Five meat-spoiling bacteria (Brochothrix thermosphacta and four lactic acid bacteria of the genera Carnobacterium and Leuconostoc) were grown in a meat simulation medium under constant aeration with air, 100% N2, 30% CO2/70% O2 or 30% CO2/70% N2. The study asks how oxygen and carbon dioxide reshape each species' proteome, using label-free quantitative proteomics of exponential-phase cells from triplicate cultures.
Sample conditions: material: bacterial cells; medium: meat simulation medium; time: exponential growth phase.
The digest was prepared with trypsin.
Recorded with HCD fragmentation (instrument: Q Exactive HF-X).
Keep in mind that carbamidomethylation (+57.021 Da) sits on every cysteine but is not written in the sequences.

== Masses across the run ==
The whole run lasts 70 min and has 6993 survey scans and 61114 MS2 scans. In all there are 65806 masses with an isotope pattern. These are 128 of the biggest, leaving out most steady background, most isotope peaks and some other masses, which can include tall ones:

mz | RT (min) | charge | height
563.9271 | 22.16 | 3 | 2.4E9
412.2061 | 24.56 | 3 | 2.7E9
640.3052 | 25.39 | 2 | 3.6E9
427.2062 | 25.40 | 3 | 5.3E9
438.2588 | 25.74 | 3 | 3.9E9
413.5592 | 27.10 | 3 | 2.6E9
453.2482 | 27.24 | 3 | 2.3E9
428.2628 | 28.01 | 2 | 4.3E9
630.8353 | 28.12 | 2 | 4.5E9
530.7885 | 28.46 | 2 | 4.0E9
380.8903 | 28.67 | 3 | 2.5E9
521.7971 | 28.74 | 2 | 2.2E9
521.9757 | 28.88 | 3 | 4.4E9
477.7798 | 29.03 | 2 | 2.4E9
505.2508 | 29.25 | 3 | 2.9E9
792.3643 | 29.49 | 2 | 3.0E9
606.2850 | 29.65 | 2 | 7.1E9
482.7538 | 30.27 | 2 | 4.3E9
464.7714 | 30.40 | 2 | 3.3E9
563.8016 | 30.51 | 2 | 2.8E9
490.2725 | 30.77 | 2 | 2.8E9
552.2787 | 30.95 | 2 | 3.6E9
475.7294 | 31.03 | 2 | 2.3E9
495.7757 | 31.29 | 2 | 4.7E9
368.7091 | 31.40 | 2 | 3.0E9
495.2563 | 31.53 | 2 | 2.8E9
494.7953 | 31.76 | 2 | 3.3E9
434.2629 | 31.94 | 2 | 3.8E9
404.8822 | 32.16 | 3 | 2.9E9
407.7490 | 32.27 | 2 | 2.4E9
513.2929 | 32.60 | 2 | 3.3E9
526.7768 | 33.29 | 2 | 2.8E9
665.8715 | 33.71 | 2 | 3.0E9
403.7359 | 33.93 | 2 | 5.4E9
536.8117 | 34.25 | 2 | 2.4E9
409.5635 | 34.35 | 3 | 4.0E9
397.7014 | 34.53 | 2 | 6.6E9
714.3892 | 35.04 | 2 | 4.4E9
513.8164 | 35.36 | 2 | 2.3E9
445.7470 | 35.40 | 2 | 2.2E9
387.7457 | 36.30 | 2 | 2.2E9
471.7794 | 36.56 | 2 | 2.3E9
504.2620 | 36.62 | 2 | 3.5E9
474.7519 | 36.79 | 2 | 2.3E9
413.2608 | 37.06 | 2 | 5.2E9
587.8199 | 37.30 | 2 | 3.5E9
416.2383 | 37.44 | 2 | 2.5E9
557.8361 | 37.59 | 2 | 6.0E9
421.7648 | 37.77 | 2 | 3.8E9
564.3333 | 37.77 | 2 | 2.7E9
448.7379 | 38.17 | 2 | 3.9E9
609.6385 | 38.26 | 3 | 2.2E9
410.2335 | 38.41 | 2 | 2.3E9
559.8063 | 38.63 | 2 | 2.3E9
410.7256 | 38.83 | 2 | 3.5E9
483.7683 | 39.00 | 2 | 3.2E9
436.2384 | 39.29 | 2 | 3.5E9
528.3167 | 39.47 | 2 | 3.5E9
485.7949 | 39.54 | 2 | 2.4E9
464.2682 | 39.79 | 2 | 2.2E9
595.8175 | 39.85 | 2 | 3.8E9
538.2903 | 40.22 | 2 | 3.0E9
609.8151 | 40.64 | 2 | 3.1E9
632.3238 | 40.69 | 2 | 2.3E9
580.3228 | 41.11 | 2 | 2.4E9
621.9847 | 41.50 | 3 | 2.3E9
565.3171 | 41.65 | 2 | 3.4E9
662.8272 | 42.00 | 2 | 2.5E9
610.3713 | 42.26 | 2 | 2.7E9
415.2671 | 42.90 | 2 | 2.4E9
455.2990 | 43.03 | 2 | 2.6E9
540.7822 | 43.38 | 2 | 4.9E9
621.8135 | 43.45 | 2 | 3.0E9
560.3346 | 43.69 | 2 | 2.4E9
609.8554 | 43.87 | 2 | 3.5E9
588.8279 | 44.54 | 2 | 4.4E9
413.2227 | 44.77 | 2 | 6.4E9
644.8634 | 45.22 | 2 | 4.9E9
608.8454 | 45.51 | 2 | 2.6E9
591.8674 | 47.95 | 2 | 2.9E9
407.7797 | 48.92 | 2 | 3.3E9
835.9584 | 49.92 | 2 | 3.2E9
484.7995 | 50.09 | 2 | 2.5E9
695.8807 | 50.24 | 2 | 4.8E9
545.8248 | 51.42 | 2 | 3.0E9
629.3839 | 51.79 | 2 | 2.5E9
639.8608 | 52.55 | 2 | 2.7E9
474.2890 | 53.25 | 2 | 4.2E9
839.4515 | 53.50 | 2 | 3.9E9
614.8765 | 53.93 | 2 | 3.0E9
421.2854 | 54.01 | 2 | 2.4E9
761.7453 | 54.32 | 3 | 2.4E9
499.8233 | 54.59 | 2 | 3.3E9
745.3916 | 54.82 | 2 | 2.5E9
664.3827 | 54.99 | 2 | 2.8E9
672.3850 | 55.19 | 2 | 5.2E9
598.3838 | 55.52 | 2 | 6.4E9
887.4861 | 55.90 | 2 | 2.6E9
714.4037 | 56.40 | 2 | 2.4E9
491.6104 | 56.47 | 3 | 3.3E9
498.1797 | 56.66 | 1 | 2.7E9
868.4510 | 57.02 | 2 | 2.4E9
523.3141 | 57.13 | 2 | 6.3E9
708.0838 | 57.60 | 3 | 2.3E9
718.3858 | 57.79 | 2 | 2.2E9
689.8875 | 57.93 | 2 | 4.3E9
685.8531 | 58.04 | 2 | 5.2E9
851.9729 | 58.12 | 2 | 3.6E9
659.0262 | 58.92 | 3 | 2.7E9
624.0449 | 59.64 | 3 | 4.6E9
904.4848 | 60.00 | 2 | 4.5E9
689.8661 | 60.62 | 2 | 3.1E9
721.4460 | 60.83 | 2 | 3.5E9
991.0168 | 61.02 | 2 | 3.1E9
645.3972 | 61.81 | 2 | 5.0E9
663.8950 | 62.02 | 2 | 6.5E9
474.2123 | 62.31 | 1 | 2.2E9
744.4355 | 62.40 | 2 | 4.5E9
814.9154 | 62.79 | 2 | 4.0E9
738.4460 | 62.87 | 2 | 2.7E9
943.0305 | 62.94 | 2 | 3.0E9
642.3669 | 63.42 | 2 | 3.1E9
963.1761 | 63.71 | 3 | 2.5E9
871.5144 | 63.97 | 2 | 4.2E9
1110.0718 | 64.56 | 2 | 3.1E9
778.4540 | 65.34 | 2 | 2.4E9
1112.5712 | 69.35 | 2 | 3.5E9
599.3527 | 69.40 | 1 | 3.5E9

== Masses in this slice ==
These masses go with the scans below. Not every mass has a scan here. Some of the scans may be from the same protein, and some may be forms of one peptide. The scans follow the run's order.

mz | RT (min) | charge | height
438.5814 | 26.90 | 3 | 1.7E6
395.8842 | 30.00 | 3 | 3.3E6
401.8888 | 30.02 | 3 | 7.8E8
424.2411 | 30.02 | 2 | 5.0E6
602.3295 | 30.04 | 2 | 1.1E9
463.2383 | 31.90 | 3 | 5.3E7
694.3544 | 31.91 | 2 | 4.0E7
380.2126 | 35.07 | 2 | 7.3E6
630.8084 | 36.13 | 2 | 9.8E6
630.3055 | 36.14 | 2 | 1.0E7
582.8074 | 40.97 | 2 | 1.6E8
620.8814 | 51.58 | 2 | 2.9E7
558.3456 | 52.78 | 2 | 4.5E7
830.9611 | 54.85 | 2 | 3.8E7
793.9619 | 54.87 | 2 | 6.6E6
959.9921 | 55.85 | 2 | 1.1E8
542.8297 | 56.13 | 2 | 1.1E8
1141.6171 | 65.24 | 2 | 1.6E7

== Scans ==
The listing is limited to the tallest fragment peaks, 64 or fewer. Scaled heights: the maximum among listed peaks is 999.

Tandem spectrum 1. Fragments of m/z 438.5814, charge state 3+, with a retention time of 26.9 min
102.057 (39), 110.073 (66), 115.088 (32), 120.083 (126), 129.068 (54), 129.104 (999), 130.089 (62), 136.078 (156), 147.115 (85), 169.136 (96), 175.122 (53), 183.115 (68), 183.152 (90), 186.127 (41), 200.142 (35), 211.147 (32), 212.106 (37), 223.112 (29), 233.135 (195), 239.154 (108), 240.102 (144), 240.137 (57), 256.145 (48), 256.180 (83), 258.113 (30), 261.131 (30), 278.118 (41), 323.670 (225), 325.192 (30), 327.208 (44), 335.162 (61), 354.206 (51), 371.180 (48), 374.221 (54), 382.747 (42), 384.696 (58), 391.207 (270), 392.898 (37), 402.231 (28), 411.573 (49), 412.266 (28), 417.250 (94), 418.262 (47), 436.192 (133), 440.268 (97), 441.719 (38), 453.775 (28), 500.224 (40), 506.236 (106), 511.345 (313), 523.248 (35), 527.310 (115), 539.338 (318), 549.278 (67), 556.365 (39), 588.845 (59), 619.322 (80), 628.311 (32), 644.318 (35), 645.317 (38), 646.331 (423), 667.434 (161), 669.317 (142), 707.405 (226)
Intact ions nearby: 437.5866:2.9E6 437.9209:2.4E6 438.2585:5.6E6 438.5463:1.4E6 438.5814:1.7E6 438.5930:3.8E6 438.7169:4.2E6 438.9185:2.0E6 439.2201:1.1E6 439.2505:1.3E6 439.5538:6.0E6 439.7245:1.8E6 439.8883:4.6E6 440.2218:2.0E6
Candidates, best first: {"M(ox)IFAKPVHAQR": "99%"}
Protein: PIN/TRAM domain-containing protein (CKN69_03390, A0A2R7ZR79)
Matched peaks:
* 707.405 = y6
* 233.135 = a2
* 120.083 = imm(F)
* 527.310 = y9++
* 417.250 = precursor-CH4SO+++
* 110.073 = imm(H)
* 374.221 = y3
* 175.122 = y1
* 354.206 = y6++
* 256.145 = y4++
* 261.131 = b2
* 453.775 = y8++
* 402.231 = b7++
Likely co-fragmented peptide: VRPSVKPICEK/3 at m/z 438.26, with y1 147.115, b2 256.180, y3 436.192, b4 440.268, b5 539.338, y4 549.278, y5 646.331, b6 667.434

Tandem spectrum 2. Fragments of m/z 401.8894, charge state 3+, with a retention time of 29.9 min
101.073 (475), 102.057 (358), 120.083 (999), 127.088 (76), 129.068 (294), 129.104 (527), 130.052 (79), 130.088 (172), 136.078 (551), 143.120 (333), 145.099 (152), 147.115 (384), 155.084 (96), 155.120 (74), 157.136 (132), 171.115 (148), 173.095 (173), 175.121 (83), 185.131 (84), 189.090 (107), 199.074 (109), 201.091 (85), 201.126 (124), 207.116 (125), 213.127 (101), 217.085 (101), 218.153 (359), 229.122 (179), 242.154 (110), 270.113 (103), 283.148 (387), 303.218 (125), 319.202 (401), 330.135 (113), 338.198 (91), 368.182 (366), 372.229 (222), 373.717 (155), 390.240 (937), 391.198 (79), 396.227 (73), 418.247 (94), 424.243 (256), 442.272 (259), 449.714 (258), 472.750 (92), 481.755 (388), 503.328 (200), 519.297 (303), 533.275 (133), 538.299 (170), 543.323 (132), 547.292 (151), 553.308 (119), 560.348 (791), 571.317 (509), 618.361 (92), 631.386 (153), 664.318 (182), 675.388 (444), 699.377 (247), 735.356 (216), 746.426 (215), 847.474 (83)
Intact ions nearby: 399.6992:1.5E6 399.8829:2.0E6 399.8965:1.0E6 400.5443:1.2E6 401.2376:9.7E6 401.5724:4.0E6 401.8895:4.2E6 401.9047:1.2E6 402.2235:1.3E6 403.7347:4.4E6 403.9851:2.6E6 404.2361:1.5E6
Candidates, best first: {"GALDTAGVTDRK": "99%"}
Protein: Small ribosomal subunit protein uS12 (rpsL, A0A2R7ZU62)
Matched peaks:
* 129.104 = y1-H2O
* 101.073 = a2
* 675.388 = y6
* 481.755 = y9++
* 147.115 = y1
* 519.297 = y4
* 129.068 = b2
* 424.243 = y8++
* 746.426 = y7
* 130.088 = y1-NH3
* 538.299 = y10++
* 373.717 = y7++
* 303.218 = y2
* 242.154 = b3
* 418.247 = y3
* 618.361 = y5
* 472.750 = y9-H2O++
* 338.198 = y6++
* 847.474 = y8
Likely co-fragmented peptide: KIAEEAGLATAK/3 at m/z 401.24, with y2 218.153, y3 319.202, y4 390.240, b4 442.272, y5 503.328, y6 560.348, b5 571.317, y7 631.386, b7 699.377

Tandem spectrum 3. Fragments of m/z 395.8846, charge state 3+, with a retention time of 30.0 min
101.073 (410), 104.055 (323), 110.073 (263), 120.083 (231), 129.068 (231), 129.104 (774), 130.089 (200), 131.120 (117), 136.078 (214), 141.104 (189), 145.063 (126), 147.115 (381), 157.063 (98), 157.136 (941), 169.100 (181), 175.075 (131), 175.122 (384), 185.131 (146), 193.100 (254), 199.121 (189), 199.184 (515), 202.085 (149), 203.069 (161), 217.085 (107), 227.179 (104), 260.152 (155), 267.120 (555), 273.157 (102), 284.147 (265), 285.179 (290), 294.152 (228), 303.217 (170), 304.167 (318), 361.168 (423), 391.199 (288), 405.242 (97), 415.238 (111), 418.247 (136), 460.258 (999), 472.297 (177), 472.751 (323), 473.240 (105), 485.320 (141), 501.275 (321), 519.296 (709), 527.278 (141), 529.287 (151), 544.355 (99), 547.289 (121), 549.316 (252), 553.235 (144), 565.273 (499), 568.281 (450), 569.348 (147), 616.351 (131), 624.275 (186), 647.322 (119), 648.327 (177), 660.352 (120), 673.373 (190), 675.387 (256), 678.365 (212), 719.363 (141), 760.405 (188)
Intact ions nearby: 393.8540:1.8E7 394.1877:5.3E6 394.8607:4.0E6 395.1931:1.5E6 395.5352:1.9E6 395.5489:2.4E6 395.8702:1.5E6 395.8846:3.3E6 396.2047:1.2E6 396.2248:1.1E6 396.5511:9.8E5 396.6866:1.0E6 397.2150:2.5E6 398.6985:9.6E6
Relative to scan 2, this peptide measures about 18.01 Da lighter. Recurring here: that scan's b2, y1, y2, y3, y4 and y6. Shifted by that mass, divided by the ion's charge: scan 2's y8++ to 415.238, y9++ to 472.751.
Candidates, best first: {"GALDT(-h2o)AGVTDRK": "85%"}
Protein: Small ribosomal subunit protein uS12 (rpsL, A0A2R7ZU62)
Matched peaks:
* 129.104 = y1-H2O
* 519.296 = y4
* 568.281 = b7
* 101.073 = a2
* 147.115 = y1
* 472.751 = y9++
* 675.387 = y6
* 129.068 = b2
* 130.089 = y1-NH3
* 303.217 = y2
* 260.152 = y4++
* 418.247 = y3
* 415.238 = y8++

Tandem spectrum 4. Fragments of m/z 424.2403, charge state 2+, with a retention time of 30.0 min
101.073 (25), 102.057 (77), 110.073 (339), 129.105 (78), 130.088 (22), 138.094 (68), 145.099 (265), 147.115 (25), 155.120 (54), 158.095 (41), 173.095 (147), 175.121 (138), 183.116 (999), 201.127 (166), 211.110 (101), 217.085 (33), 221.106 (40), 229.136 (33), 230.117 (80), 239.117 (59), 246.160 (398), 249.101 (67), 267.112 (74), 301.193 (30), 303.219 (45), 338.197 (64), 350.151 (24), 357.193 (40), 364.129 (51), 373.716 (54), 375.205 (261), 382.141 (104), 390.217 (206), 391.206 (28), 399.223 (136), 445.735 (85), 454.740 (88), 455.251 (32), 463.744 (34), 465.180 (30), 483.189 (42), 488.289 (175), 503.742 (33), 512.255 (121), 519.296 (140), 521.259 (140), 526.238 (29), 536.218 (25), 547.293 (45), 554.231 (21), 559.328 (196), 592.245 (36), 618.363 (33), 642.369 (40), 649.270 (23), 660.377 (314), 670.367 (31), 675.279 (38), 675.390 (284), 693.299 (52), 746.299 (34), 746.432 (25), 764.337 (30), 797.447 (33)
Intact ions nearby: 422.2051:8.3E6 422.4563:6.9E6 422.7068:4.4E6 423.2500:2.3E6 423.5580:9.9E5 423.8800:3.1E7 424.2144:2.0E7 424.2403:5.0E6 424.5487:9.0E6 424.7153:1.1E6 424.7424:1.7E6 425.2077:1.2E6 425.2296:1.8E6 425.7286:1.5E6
Against scan 2, this peptide measures about 356.18 Da lighter. The two peak together, so the shorter may have broken off the longer in the ion source. Shared peaks include that scan's y1, y2, y4, y5, y6, y6++, y7 and y7++.
Candidates, best first: {"TAGVTDRK": "99%"}
Protein: Small ribosomal subunit protein uS12 (rpsL, A0A2R7ZU62)
Matched peaks:
* 675.390 = y6
* 145.099 = a2
* 173.095 = b2
* 519.296 = y4
* 230.117 = b3
* 129.105 = y1-H2O
* 338.197 = y6++
* 373.716 = y7++
* 303.219 = y2
* 618.363 = y5
* 147.115 = y1
* 746.432 = y7
* 130.088 = y1-NH3

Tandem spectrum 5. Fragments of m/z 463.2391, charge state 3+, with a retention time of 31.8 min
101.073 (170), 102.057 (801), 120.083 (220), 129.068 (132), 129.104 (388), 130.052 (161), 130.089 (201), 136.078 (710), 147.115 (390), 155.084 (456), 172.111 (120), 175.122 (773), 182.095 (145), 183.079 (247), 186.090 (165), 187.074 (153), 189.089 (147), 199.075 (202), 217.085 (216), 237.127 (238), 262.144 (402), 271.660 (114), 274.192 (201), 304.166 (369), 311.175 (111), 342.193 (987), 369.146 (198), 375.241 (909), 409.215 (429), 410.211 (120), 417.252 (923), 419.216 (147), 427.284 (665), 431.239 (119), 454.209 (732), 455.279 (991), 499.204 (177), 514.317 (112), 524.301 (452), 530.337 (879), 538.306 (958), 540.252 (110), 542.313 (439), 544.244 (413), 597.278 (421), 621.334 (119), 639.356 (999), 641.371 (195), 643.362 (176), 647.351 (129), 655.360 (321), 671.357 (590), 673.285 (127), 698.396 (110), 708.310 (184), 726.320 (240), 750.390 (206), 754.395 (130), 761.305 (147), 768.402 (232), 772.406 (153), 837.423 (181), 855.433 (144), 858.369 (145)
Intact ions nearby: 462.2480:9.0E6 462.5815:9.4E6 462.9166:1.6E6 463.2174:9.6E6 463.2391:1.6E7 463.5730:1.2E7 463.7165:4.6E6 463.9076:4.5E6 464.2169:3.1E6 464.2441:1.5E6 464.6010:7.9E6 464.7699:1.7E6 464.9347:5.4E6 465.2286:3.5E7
Candidates, best first: {"KNADDEGQLLER": "99%"}
Protein: PIN/TRAM domain-containing protein (CKN69_03390, A0A2R7ZR79)
Matched peaks:
* 417.252 = y3
* 530.337 = y4
* 102.057 = imm(E)
* 175.122 = y1
* 544.244 = b5
* 304.166 = y2
* 641.371 = y5-NH3
* 101.073 = imm(Q)
* 858.369 = b8
* 673.285 = b6
* 698.396 = y6-NH3

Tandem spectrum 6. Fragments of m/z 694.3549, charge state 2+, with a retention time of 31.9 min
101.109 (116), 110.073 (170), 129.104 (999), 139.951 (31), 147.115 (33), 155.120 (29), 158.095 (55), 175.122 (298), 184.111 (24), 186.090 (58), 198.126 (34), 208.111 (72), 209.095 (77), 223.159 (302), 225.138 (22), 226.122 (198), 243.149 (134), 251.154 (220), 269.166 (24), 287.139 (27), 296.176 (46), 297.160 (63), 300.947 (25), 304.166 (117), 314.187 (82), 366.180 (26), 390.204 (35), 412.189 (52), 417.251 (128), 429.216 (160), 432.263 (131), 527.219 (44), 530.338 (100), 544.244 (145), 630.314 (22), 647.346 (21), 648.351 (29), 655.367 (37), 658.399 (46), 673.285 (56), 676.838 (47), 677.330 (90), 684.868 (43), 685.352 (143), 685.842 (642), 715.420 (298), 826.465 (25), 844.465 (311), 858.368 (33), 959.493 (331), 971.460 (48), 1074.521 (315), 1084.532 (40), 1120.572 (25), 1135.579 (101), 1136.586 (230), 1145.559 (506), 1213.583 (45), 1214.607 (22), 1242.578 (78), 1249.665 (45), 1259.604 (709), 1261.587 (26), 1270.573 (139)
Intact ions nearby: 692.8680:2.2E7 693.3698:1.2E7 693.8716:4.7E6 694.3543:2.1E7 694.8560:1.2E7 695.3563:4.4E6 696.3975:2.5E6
Same neutral mass as scan 5, in a different charge state and at about the same time. The peaks in common include scan 5's b5, b6, b8, y1, y2, y3 and y4.
Candidates, best first: {"KNADDEGQLLER": "99%"}
Protein: PIN/TRAM domain-containing protein (CKN69_03390, A0A2R7ZR79)
Matched peaks:
* 1259.604 = y11
* 685.842 = precursor-NH3++
* 1145.559 = y10
* 959.493 = y8
* 1074.521 = y9
* 844.465 = y7
* 715.420 = y6
* 175.122 = y1
* 226.122 = b2-NH3
* 429.216 = b4
* 544.244 = b5
* 685.352 = precursor-H2O++
* 243.149 = b2
* 417.251 = y3
* 304.166 = y2
* 101.109 = a1
* 530.338 = y4
* 314.187 = b3
* 1242.578 = y11-NH3
* 297.160 = b3-NH3
* 186.090 = internal NA
* 673.285 = b6
* 158.095 = y1-NH3
* 412.189 = b4-NH3
* 971.460 = b9
* 658.399 = y5
* 296.176 = b3-H2O
* 1213.583 = b11
* 527.219 = b5-NH3
* 858.368 = b8
* 287.139 = y2-NH3
* 225.138 = b2-H2O

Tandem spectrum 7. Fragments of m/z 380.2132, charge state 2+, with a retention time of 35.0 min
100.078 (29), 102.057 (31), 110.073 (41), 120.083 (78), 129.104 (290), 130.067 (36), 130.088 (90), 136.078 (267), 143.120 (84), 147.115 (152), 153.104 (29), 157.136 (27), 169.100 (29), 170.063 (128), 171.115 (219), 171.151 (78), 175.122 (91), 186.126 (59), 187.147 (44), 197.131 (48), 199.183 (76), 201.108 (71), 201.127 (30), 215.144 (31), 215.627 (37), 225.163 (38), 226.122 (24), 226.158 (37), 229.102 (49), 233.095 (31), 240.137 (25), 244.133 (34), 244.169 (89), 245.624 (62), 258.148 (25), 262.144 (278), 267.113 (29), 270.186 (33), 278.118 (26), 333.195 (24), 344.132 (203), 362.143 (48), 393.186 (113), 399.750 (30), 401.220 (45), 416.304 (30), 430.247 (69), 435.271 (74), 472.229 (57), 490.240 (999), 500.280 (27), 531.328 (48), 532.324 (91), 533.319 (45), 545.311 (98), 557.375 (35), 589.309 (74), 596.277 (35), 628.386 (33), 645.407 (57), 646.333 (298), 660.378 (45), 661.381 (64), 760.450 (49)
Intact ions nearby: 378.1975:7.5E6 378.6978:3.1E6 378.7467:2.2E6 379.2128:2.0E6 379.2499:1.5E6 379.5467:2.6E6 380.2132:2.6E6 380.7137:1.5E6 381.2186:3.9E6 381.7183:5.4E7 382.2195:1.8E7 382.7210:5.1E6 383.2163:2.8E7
Candidates, best first: {"LGVPMDK": "99%"}
Protein: LexA repressor (lexA, A0A2R8A0E7)
Matched peaks:
* 490.240 = y4
* 646.333 = y6
* 129.104 = y1-H2O
* 262.144 = y2
* 171.115 = b2
* 344.132 = internal PMD
* 147.115 = y1
* 393.186 = y3
* 130.088 = y1-NH3
* 143.120 = a2
* 589.309 = y5
* 201.108 = internal PM-CO
* 245.624 = y4++
* 472.229 = y4-H2O
* 229.102 = internal PM
* 197.131 = internal VP
* 244.133 = y2-H2O
* 270.186 = b3
* 153.104 = b2-H2O

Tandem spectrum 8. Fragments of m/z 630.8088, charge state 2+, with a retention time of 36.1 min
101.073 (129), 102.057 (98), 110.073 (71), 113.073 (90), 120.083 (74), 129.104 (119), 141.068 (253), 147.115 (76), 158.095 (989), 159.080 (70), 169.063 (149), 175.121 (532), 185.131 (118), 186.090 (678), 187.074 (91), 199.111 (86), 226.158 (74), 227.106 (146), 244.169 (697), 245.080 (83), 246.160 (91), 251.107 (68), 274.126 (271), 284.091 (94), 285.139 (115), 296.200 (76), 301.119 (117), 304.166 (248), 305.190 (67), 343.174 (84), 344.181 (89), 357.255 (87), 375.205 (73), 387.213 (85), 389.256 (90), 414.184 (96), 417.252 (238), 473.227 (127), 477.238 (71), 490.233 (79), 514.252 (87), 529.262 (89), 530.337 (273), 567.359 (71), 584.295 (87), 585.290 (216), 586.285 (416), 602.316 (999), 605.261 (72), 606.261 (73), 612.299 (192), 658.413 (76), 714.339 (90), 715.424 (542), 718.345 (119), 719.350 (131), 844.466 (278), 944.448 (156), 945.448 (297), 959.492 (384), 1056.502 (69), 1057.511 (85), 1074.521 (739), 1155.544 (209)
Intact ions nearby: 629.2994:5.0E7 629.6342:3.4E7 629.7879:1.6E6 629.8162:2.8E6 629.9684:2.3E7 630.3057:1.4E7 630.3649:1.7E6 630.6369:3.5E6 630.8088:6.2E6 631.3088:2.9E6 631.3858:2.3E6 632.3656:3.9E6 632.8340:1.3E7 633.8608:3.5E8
Candidates, best first: {"NADDEGQLLER isolated at M+1": "99%"}
Protein: PIN/TRAM domain-containing protein (CKN69_03390, A0A2R7ZR79)
Matched peaks:
* 158.095 = a2
* 1074.521 = y9
* 186.090 = b2
* 715.424 = y6
* 175.121 = y1
* 959.492 = y8
* 844.466 = y7
* 530.337 = y4
* 304.166 = y2
* 417.252 = y3
* 169.063 = b2-NH3
* 101.073 = imm(Q)
* 301.119 = b3
* 102.057 = imm(E)
* 284.091 = b3-NH3
* 1057.511 = y9-H2O isotope
* 1056.502 = y9-H2O

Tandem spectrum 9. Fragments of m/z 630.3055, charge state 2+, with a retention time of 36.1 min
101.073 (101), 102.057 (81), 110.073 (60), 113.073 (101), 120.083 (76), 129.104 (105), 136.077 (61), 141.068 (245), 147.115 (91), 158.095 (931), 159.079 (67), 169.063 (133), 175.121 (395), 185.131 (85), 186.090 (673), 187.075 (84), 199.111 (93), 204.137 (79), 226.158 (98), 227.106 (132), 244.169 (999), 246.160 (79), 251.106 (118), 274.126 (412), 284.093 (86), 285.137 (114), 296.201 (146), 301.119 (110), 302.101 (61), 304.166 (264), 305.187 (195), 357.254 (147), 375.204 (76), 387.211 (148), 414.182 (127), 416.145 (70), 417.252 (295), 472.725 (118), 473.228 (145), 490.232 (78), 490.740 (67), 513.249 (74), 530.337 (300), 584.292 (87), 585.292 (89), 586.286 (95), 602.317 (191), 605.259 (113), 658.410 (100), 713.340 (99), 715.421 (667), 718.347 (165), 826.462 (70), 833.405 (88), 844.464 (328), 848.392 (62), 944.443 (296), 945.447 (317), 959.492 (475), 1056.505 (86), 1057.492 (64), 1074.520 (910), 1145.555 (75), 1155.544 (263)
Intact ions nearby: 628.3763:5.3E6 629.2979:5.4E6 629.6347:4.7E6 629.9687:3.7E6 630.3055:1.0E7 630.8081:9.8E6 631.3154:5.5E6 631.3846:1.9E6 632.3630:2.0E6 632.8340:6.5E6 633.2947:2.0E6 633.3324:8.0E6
Against scan 6, the neutral mass is about 128.10 Da lighter. Recurring here: scan 6's y2, y3, y4, y6, y7, y8, y9 and y10. Shifted by that mass: scan 6's b3 to 186.090 (b2 here), b4 to 301.119 (b3 here), b5 to 416.145 (b4 here).
Candidates, best first: {"NADDEGQLLER": "99%"}
Protein: PIN/TRAM domain-containing protein (CKN69_03390, A0A2R7ZR79)
Matched peaks:
* 158.095 = a2
* 1074.520 = y9
* 186.090 = b2
* 715.421 = y6
* 959.492 = y8
* 175.121 = y1
* 844.464 = y7
* 530.337 = y4
* 417.252 = y3
* 304.166 = y2
* 169.063 = b2-NH3
* 301.119 = b3
* 101.073 = imm(Q)
* 284.093 = b3-NH3
* 1056.505 = y9-H2O
* 187.075 = internal AD
* 102.057 = imm(E)
* 1145.555 = y10
* 416.145 = b4
* 159.079 = internal AD-CO
* 1057.492 = y9-NH3
* 302.101 = internal ADD
Likely co-fragmented peptide: FHEVAETQPELDDEAR/3 at m/z 629.30, with y2 246.160, b2 285.137, y3 375.204, b3 414.182, y4 490.232, b4 513.249, b5 584.292, y5 605.259, b6 713.340, y6 718.347, y8 944.443

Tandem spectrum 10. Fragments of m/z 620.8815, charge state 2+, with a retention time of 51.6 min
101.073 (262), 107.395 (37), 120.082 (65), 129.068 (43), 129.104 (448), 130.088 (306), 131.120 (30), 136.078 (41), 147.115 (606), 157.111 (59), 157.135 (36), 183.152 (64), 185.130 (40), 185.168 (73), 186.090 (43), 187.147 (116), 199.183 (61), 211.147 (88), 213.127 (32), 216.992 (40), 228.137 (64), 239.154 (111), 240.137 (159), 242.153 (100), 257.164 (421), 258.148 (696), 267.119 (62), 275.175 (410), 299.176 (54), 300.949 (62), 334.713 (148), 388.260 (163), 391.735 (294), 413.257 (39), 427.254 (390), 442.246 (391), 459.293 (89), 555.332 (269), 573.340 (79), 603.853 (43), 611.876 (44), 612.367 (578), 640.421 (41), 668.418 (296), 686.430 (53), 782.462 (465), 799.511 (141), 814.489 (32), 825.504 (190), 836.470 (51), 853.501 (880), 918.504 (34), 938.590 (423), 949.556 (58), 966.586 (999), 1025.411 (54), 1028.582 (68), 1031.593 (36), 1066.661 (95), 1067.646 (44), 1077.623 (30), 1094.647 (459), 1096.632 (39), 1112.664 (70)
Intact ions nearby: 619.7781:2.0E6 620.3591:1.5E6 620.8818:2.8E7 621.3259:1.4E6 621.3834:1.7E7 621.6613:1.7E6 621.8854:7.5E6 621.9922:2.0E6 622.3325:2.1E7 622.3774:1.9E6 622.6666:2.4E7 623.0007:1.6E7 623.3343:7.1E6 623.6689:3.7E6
Candidates, best first: {"RGLDILNALQK": "99%"}
Protein: PIN/TRAM domain-containing protein (CKN69_03390, A0A2R7ZR79)
Matched peaks:
* 966.586 = b9
* 853.501 = b8
* 258.148 = y2-NH3
* 147.115 = y1
* 612.367 = precursor-NH3++
* 782.462 = b7
* 1094.647 = b10
* 129.104 = y1-H2O
* 938.590 = a9
* 257.164 = y2-H2O
* 275.175 = y2
* 442.246 = b4
* 427.254 = b8++
* 130.088 = y1-NH3
* 668.418 = b6
* 391.735 = b7++
* 555.332 = b5
* 101.073 = imm(Q)
* 825.504 = a8
* 388.260 = y3
* 334.713 = b6++
* 799.511 = y7
* 242.153 = internal LQ
* 573.340 = y5
* 228.137 = internal LN
* 949.556 = b9-NH3
* 299.176 = internal LNA
* 686.430 = y6
* 836.470 = b8-NH3
* 611.876 = precursor-H2O++
* 186.090 = internal NA
* 640.421 = a6
* 185.130 = internal AL
* 157.135 = internal AL-CO
* 1077.623 = b10-NH3

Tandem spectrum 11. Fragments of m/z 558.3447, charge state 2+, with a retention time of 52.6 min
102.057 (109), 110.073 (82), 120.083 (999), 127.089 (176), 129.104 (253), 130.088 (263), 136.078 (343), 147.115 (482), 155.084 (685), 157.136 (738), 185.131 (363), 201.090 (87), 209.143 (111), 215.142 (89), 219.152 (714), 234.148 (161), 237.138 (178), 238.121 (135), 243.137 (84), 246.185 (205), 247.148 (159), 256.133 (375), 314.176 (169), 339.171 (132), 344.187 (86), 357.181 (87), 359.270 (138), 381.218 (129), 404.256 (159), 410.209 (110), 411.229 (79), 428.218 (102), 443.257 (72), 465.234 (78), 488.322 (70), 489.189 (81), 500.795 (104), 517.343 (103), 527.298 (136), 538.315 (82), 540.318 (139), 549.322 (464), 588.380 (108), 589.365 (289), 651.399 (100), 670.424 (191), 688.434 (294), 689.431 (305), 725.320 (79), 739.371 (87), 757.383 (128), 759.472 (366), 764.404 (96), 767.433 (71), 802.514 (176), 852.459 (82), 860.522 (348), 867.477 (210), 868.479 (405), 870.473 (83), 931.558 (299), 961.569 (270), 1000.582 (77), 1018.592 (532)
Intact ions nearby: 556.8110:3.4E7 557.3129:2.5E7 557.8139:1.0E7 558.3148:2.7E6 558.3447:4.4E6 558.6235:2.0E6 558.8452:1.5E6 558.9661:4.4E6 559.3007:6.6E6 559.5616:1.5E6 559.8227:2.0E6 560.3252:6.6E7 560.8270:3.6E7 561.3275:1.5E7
Candidates, best first: {"AIELTALGLSK": "99%"}
Protein: LexA repressor (lexA, A0A2R8A0E7)
Matched peaks:
* 157.136 = a2
* 147.115 = y1
* 185.131 = b2
* 689.431 = y7
* 931.558 = y9
* 130.088 = y1-NH3
* 129.104 = y1-H2O
* 802.514 = y8
* 314.176 = b3
* 234.148 = y2
* 404.256 = y4
* 102.057 = imm(E)
* 588.380 = y6
* 517.343 = y5
* 344.187 = internal ELT

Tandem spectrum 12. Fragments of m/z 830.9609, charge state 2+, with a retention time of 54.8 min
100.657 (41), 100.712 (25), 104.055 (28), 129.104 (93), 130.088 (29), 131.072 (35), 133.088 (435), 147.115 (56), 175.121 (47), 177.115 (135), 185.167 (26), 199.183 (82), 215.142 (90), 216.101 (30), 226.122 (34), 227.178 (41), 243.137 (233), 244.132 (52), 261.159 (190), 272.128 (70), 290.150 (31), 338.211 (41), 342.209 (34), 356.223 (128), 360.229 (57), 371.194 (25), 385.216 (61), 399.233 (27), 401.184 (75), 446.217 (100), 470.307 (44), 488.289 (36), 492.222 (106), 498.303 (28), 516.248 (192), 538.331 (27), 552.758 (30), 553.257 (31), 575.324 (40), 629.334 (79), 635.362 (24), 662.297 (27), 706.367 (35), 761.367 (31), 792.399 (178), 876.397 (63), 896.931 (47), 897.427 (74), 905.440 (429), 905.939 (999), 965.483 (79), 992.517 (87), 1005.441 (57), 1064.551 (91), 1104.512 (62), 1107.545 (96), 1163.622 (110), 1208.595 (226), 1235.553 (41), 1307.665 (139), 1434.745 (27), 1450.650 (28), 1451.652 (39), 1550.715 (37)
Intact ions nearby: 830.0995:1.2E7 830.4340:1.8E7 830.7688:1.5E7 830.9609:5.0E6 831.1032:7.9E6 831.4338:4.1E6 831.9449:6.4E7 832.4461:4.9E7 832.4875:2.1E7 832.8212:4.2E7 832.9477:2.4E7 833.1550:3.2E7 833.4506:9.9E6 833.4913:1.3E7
Candidates, best first: {"LLDGVVVTNDFNLNK": "90%"}
Protein: PIN/TRAM domain-containing protein (CKN69_03390, A0A2R7ZR79)
Matched peaks:
* 261.159 = y2
* 1163.622 = y10
* 129.104 = y1-H2O
* 1064.551 = y9
* 199.183 = a2
* 965.483 = y8
* 147.115 = y1
* 244.132 = y2-NH3
* 470.307 = a5
* 227.178 = b2
* 488.289 = y4
* 342.209 = b3
* 130.088 = y1-NH3
* 498.303 = b5
* 1434.745 = y13
* 399.233 = b4
* 635.362 = y5
Likely co-fragmented peptide: ELIVTDSIYLPEDR/2 at m/z 831.94, with y1 175.121, b2 243.137, y2 290.150, b3 356.223, y4 516.248, y5 629.334, y6 792.399, y8 992.517, y9 1107.545, y10 1208.595, y11 1307.665

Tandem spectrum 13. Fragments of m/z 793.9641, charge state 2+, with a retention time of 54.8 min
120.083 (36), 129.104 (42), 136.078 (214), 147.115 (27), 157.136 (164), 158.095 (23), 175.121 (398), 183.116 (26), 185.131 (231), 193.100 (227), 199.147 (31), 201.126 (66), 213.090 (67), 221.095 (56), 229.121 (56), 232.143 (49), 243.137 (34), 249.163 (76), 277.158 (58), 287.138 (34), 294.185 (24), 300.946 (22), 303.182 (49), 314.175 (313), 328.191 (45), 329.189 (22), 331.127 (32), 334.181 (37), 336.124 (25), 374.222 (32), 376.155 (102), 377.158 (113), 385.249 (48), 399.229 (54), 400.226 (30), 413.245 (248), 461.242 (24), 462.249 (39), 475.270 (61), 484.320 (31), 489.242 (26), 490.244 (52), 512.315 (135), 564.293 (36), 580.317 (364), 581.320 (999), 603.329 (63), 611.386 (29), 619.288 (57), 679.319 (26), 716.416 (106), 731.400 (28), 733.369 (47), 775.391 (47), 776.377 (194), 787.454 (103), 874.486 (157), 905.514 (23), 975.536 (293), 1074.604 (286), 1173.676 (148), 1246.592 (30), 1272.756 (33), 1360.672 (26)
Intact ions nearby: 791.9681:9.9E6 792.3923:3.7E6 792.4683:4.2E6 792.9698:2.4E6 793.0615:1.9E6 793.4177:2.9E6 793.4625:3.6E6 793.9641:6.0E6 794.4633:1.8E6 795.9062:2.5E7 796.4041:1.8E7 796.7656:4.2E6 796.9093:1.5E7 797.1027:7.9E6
Candidates, best first: {"AIEVVVTSALQTAAGR isolated at M+1": "99%"}
Protein: PIN/TRAM domain-containing protein (CKN69_03390, A0A2R7ZR79)
Matched peaks:
* 175.121 = y1
* 314.175 = b3
* 975.536 = y10
* 1074.604 = y11
* 413.245 = b4
* 185.131 = b2
* 157.136 = a2
* 874.486 = y9
* 1173.676 = y12
* 512.315 = b5
* 716.416 = y7
* 787.454 = y8
* 201.126 = internal VT
* 603.329 = y6
* 475.270 = y5
* 229.121 = internal EV
* 232.143 = y2
* 303.182 = y3
* 385.249 = a4
* 328.191 = internal EVV
* 243.137 = internal IE
* 1272.756 = y13
* 374.222 = y4
* 484.320 = a5
* 199.147 = internal VV
* 400.226 = internal SALQ
* 611.386 = b6
* 183.116 = internal VT-H2O
* 158.095 = y1-NH3

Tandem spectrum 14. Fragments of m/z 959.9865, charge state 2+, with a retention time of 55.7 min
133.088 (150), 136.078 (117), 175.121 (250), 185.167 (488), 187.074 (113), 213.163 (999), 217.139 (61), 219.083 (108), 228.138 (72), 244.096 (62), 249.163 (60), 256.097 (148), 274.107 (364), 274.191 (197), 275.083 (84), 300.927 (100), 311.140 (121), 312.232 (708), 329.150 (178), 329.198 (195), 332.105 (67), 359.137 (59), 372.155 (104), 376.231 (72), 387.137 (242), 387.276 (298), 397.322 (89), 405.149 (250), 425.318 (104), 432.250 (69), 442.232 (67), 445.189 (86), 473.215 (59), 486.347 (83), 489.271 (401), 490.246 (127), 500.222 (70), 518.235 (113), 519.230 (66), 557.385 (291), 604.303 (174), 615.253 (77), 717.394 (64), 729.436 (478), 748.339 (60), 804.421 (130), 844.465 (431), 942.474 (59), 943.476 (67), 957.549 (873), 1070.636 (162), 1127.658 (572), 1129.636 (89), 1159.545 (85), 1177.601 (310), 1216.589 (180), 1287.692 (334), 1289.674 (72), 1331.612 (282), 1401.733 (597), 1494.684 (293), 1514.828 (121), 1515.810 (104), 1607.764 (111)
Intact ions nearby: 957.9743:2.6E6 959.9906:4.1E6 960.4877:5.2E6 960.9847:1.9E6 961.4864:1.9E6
Candidates, best first: {"GESMINCGILDGDAVIVR": "99%"}
Protein: LexA repressor (lexA, A0A2R8A0E7)
Matched peaks:
* 213.163 = internal VI
* 957.549 = y9
* 312.232 = internal VIV
* 1401.733 = y13
* 1127.658 = y11
* 185.167 = internal VI-CO
* 729.436 = y7
* 844.465 = y8
* 274.107 = b3
* 1287.692 = y12
* 387.276 = y3
* 557.385 = y5
* 175.121 = y1
* 405.149 = b4
* 387.137 = b4-H2O
* 274.191 = y2
* 1070.636 = y10
* 256.097 = b3-H2O
* 1514.828 = y14
* 187.074 = b2
* 518.235 = b5
* 219.083 = internal SM
* 275.083 = internal NC
* 486.347 = y4
* 615.253 = b6-NH3
* 228.138 = internal IN
* 500.222 = b5-H2O
* 332.105 = internal NCG
* 244.096 = internal GDA

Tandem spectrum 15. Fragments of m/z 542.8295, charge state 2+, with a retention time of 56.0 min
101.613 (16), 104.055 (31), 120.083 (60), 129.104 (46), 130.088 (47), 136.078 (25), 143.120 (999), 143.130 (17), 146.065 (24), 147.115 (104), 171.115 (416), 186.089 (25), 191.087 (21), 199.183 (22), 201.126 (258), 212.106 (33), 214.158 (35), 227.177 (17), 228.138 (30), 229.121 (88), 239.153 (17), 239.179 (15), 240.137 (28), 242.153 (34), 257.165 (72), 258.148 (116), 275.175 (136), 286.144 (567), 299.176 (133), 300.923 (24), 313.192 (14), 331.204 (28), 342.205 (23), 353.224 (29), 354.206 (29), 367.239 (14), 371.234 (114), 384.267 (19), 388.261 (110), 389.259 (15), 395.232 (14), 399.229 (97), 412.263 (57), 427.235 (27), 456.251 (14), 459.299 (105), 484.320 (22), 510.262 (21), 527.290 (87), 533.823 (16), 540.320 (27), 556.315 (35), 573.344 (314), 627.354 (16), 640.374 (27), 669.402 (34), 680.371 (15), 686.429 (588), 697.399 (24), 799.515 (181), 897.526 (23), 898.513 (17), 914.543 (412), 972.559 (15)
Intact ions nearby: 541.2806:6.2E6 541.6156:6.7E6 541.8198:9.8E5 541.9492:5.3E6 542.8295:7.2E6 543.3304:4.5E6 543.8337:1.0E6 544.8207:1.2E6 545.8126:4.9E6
Compared with scan 10, this peptide measures about 156.10 Da lighter. Recurring here: that scan's y1, y2, y3, y5, y6 and y7. Shifted by that mass: that scan's b4 to 286.144 (b3 here), b5 to 399.229 (b4 here), b8 to 697.399 (b7 here).
Candidates, best first: {"GLDILNALQK": "99%"}
Protein: PIN/TRAM domain-containing protein (CKN69_03390, A0A2R7ZR79)
Matched peaks:
* 143.120 = a2
* 686.429 = y6
* 286.144 = b3
* 171.115 = b2
* 914.543 = y8
* 573.344 = y5
* 201.126 = internal LD-CO
* 799.515 = y7
* 275.175 = y2
* 299.176 = internal LNA
* 258.148 = a3
* 371.234 = y3-NH3
* 388.261 = y3
* 459.299 = y4
* 147.115 = y1
* 399.229 = b4
* 229.121 = internal LD
* 257.165 = y2-H2O
* 412.263 = internal ILNA
* 130.088 = y1-NH3
* 129.104 = y1-H2O
* 556.315 = y5-NH3
* 214.158 = internal LQ-CO
* 669.402 = y6-NH3
* 242.153 = internal LQ
* 228.138 = internal LN
* 427.235 = internal NALQ
* 186.089 = internal NA
* 697.399 = b7
* 342.205 = internal LDI
* 199.183 = internal IL-CO
* 227.177 = internal IL
* 533.823 = precursor-H2O++
* 680.371 = b7-NH3
* 456.251 = internal DILN
* 313.192 = internal ALQ

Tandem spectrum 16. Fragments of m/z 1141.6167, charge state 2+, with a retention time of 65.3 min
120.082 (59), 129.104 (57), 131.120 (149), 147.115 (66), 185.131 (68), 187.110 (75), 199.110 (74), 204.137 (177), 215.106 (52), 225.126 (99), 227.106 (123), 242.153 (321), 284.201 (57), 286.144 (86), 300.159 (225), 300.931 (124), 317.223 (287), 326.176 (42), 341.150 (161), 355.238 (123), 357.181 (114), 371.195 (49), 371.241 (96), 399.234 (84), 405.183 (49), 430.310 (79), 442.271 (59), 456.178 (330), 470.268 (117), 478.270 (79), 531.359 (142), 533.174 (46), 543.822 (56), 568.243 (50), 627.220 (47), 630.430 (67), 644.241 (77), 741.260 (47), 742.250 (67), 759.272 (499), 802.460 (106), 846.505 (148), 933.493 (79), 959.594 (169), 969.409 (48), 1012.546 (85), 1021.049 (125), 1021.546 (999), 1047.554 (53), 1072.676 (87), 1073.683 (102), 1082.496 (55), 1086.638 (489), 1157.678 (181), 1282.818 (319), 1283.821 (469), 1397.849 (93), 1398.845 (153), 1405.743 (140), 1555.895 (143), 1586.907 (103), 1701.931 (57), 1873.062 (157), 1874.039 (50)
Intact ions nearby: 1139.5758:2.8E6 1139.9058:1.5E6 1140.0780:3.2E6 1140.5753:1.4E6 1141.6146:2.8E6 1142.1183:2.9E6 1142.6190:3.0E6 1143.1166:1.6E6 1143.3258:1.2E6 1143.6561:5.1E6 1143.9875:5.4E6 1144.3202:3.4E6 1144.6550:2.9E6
Candidates, best first: {"LQPENDGMDPIILSEVTILGK": "99%"}
Protein: LexA repressor (lexA, A0A2R8A0E7)
Matched peaks:
* 1283.821 = y12 isotope
* 456.178 = internal PEND
* 242.153 = b2
* 1282.818 = y12
* 317.223 = y3
* 204.137 = y2
* 959.594 = y9
* 341.150 = internal PEN
* 1398.845 = y13 isotope
* 846.505 = y8
* 531.359 = y5
* 1021.049 = y19++
* 1073.683 = y10 isotope
* 225.126 = b2-NH3
* 1397.849 = y13
* 1072.676 = y10
* 430.310 = y4
* 644.241 = internal PENDGM
* 187.110 = y2-NH3
* 630.430 = y6
* 147.115 = y1
* 284.201 = internal ILG
* 129.104 = y1-H2O
* 326.176 = internal DPI

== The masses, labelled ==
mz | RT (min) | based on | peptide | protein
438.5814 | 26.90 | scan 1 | M(ox)IFAKPVHAQR | PIN/TRAM domain-containing protein (A0A2R7ZR79)
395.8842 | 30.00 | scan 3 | GALDT(-h2o)AGVTDRK | rpsL
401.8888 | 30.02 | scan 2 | GALDTAGVTDRK | rpsL
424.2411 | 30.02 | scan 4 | TAGVTDRK | rpsL
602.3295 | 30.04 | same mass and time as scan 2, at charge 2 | GALDTAGVTDRK | rpsL
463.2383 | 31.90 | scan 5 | KNADDEGQLLER | PIN/TRAM domain-containing protein (A0A2R7ZR79)
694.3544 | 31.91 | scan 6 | KNADDEGQLLER | PIN/TRAM domain-containing protein (A0A2R7ZR79)
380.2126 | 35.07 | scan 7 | LGVPMDK | lexA
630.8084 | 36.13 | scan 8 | NADDEGQLLER isolated at M+1 | PIN/TRAM domain-containing protein (A0A2R7ZR79)
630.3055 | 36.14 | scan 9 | NADDEGQLLER | PIN/TRAM domain-containing protein (A0A2R7ZR79)
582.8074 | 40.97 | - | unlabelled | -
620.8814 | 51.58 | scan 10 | RGLDILNALQK | PIN/TRAM domain-containing protein (A0A2R7ZR79)
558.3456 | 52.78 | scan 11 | AIELTALGLSK | lexA
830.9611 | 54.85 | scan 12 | LLDGVVVTNDFNLNK | PIN/TRAM domain-containing protein (A0A2R7ZR79)
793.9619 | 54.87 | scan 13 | AIEVVVTSALQTAAGR isolated at M+1 | PIN/TRAM domain-containing protein (A0A2R7ZR79)
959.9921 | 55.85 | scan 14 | GESMINCGILDGDAVIVR | lexA
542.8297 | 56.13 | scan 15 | GLDILNALQK | PIN/TRAM domain-containing protein (A0A2R7ZR79)
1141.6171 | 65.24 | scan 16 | LQPENDGMDPIILSEVTILGK | lexA

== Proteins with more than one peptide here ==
- Scans 1, 5, 6, 8, 9, 10, 12, 13 and 15: 7 peptides of PIN/TRAM domain-containing protein (CKN69_03390, A0A2R7ZR79). These scans cover residues 146-157, 219-229, 258-272 and 337-363 of its 369 residues.
- Scans 2, 3 and 4: 2 peptides of Small ribosomal subunit protein uS12 (rpsL, A0A2R7ZU62). These scans cover residues 113-124 of its 137 residues.
- Scans 7, 11, 14 and 16: 4 peptides of LexA repressor (lexA, A0A2R8A0E7). These scans cover residues 66-83, 126-143 and 177-197 of its 207 residues.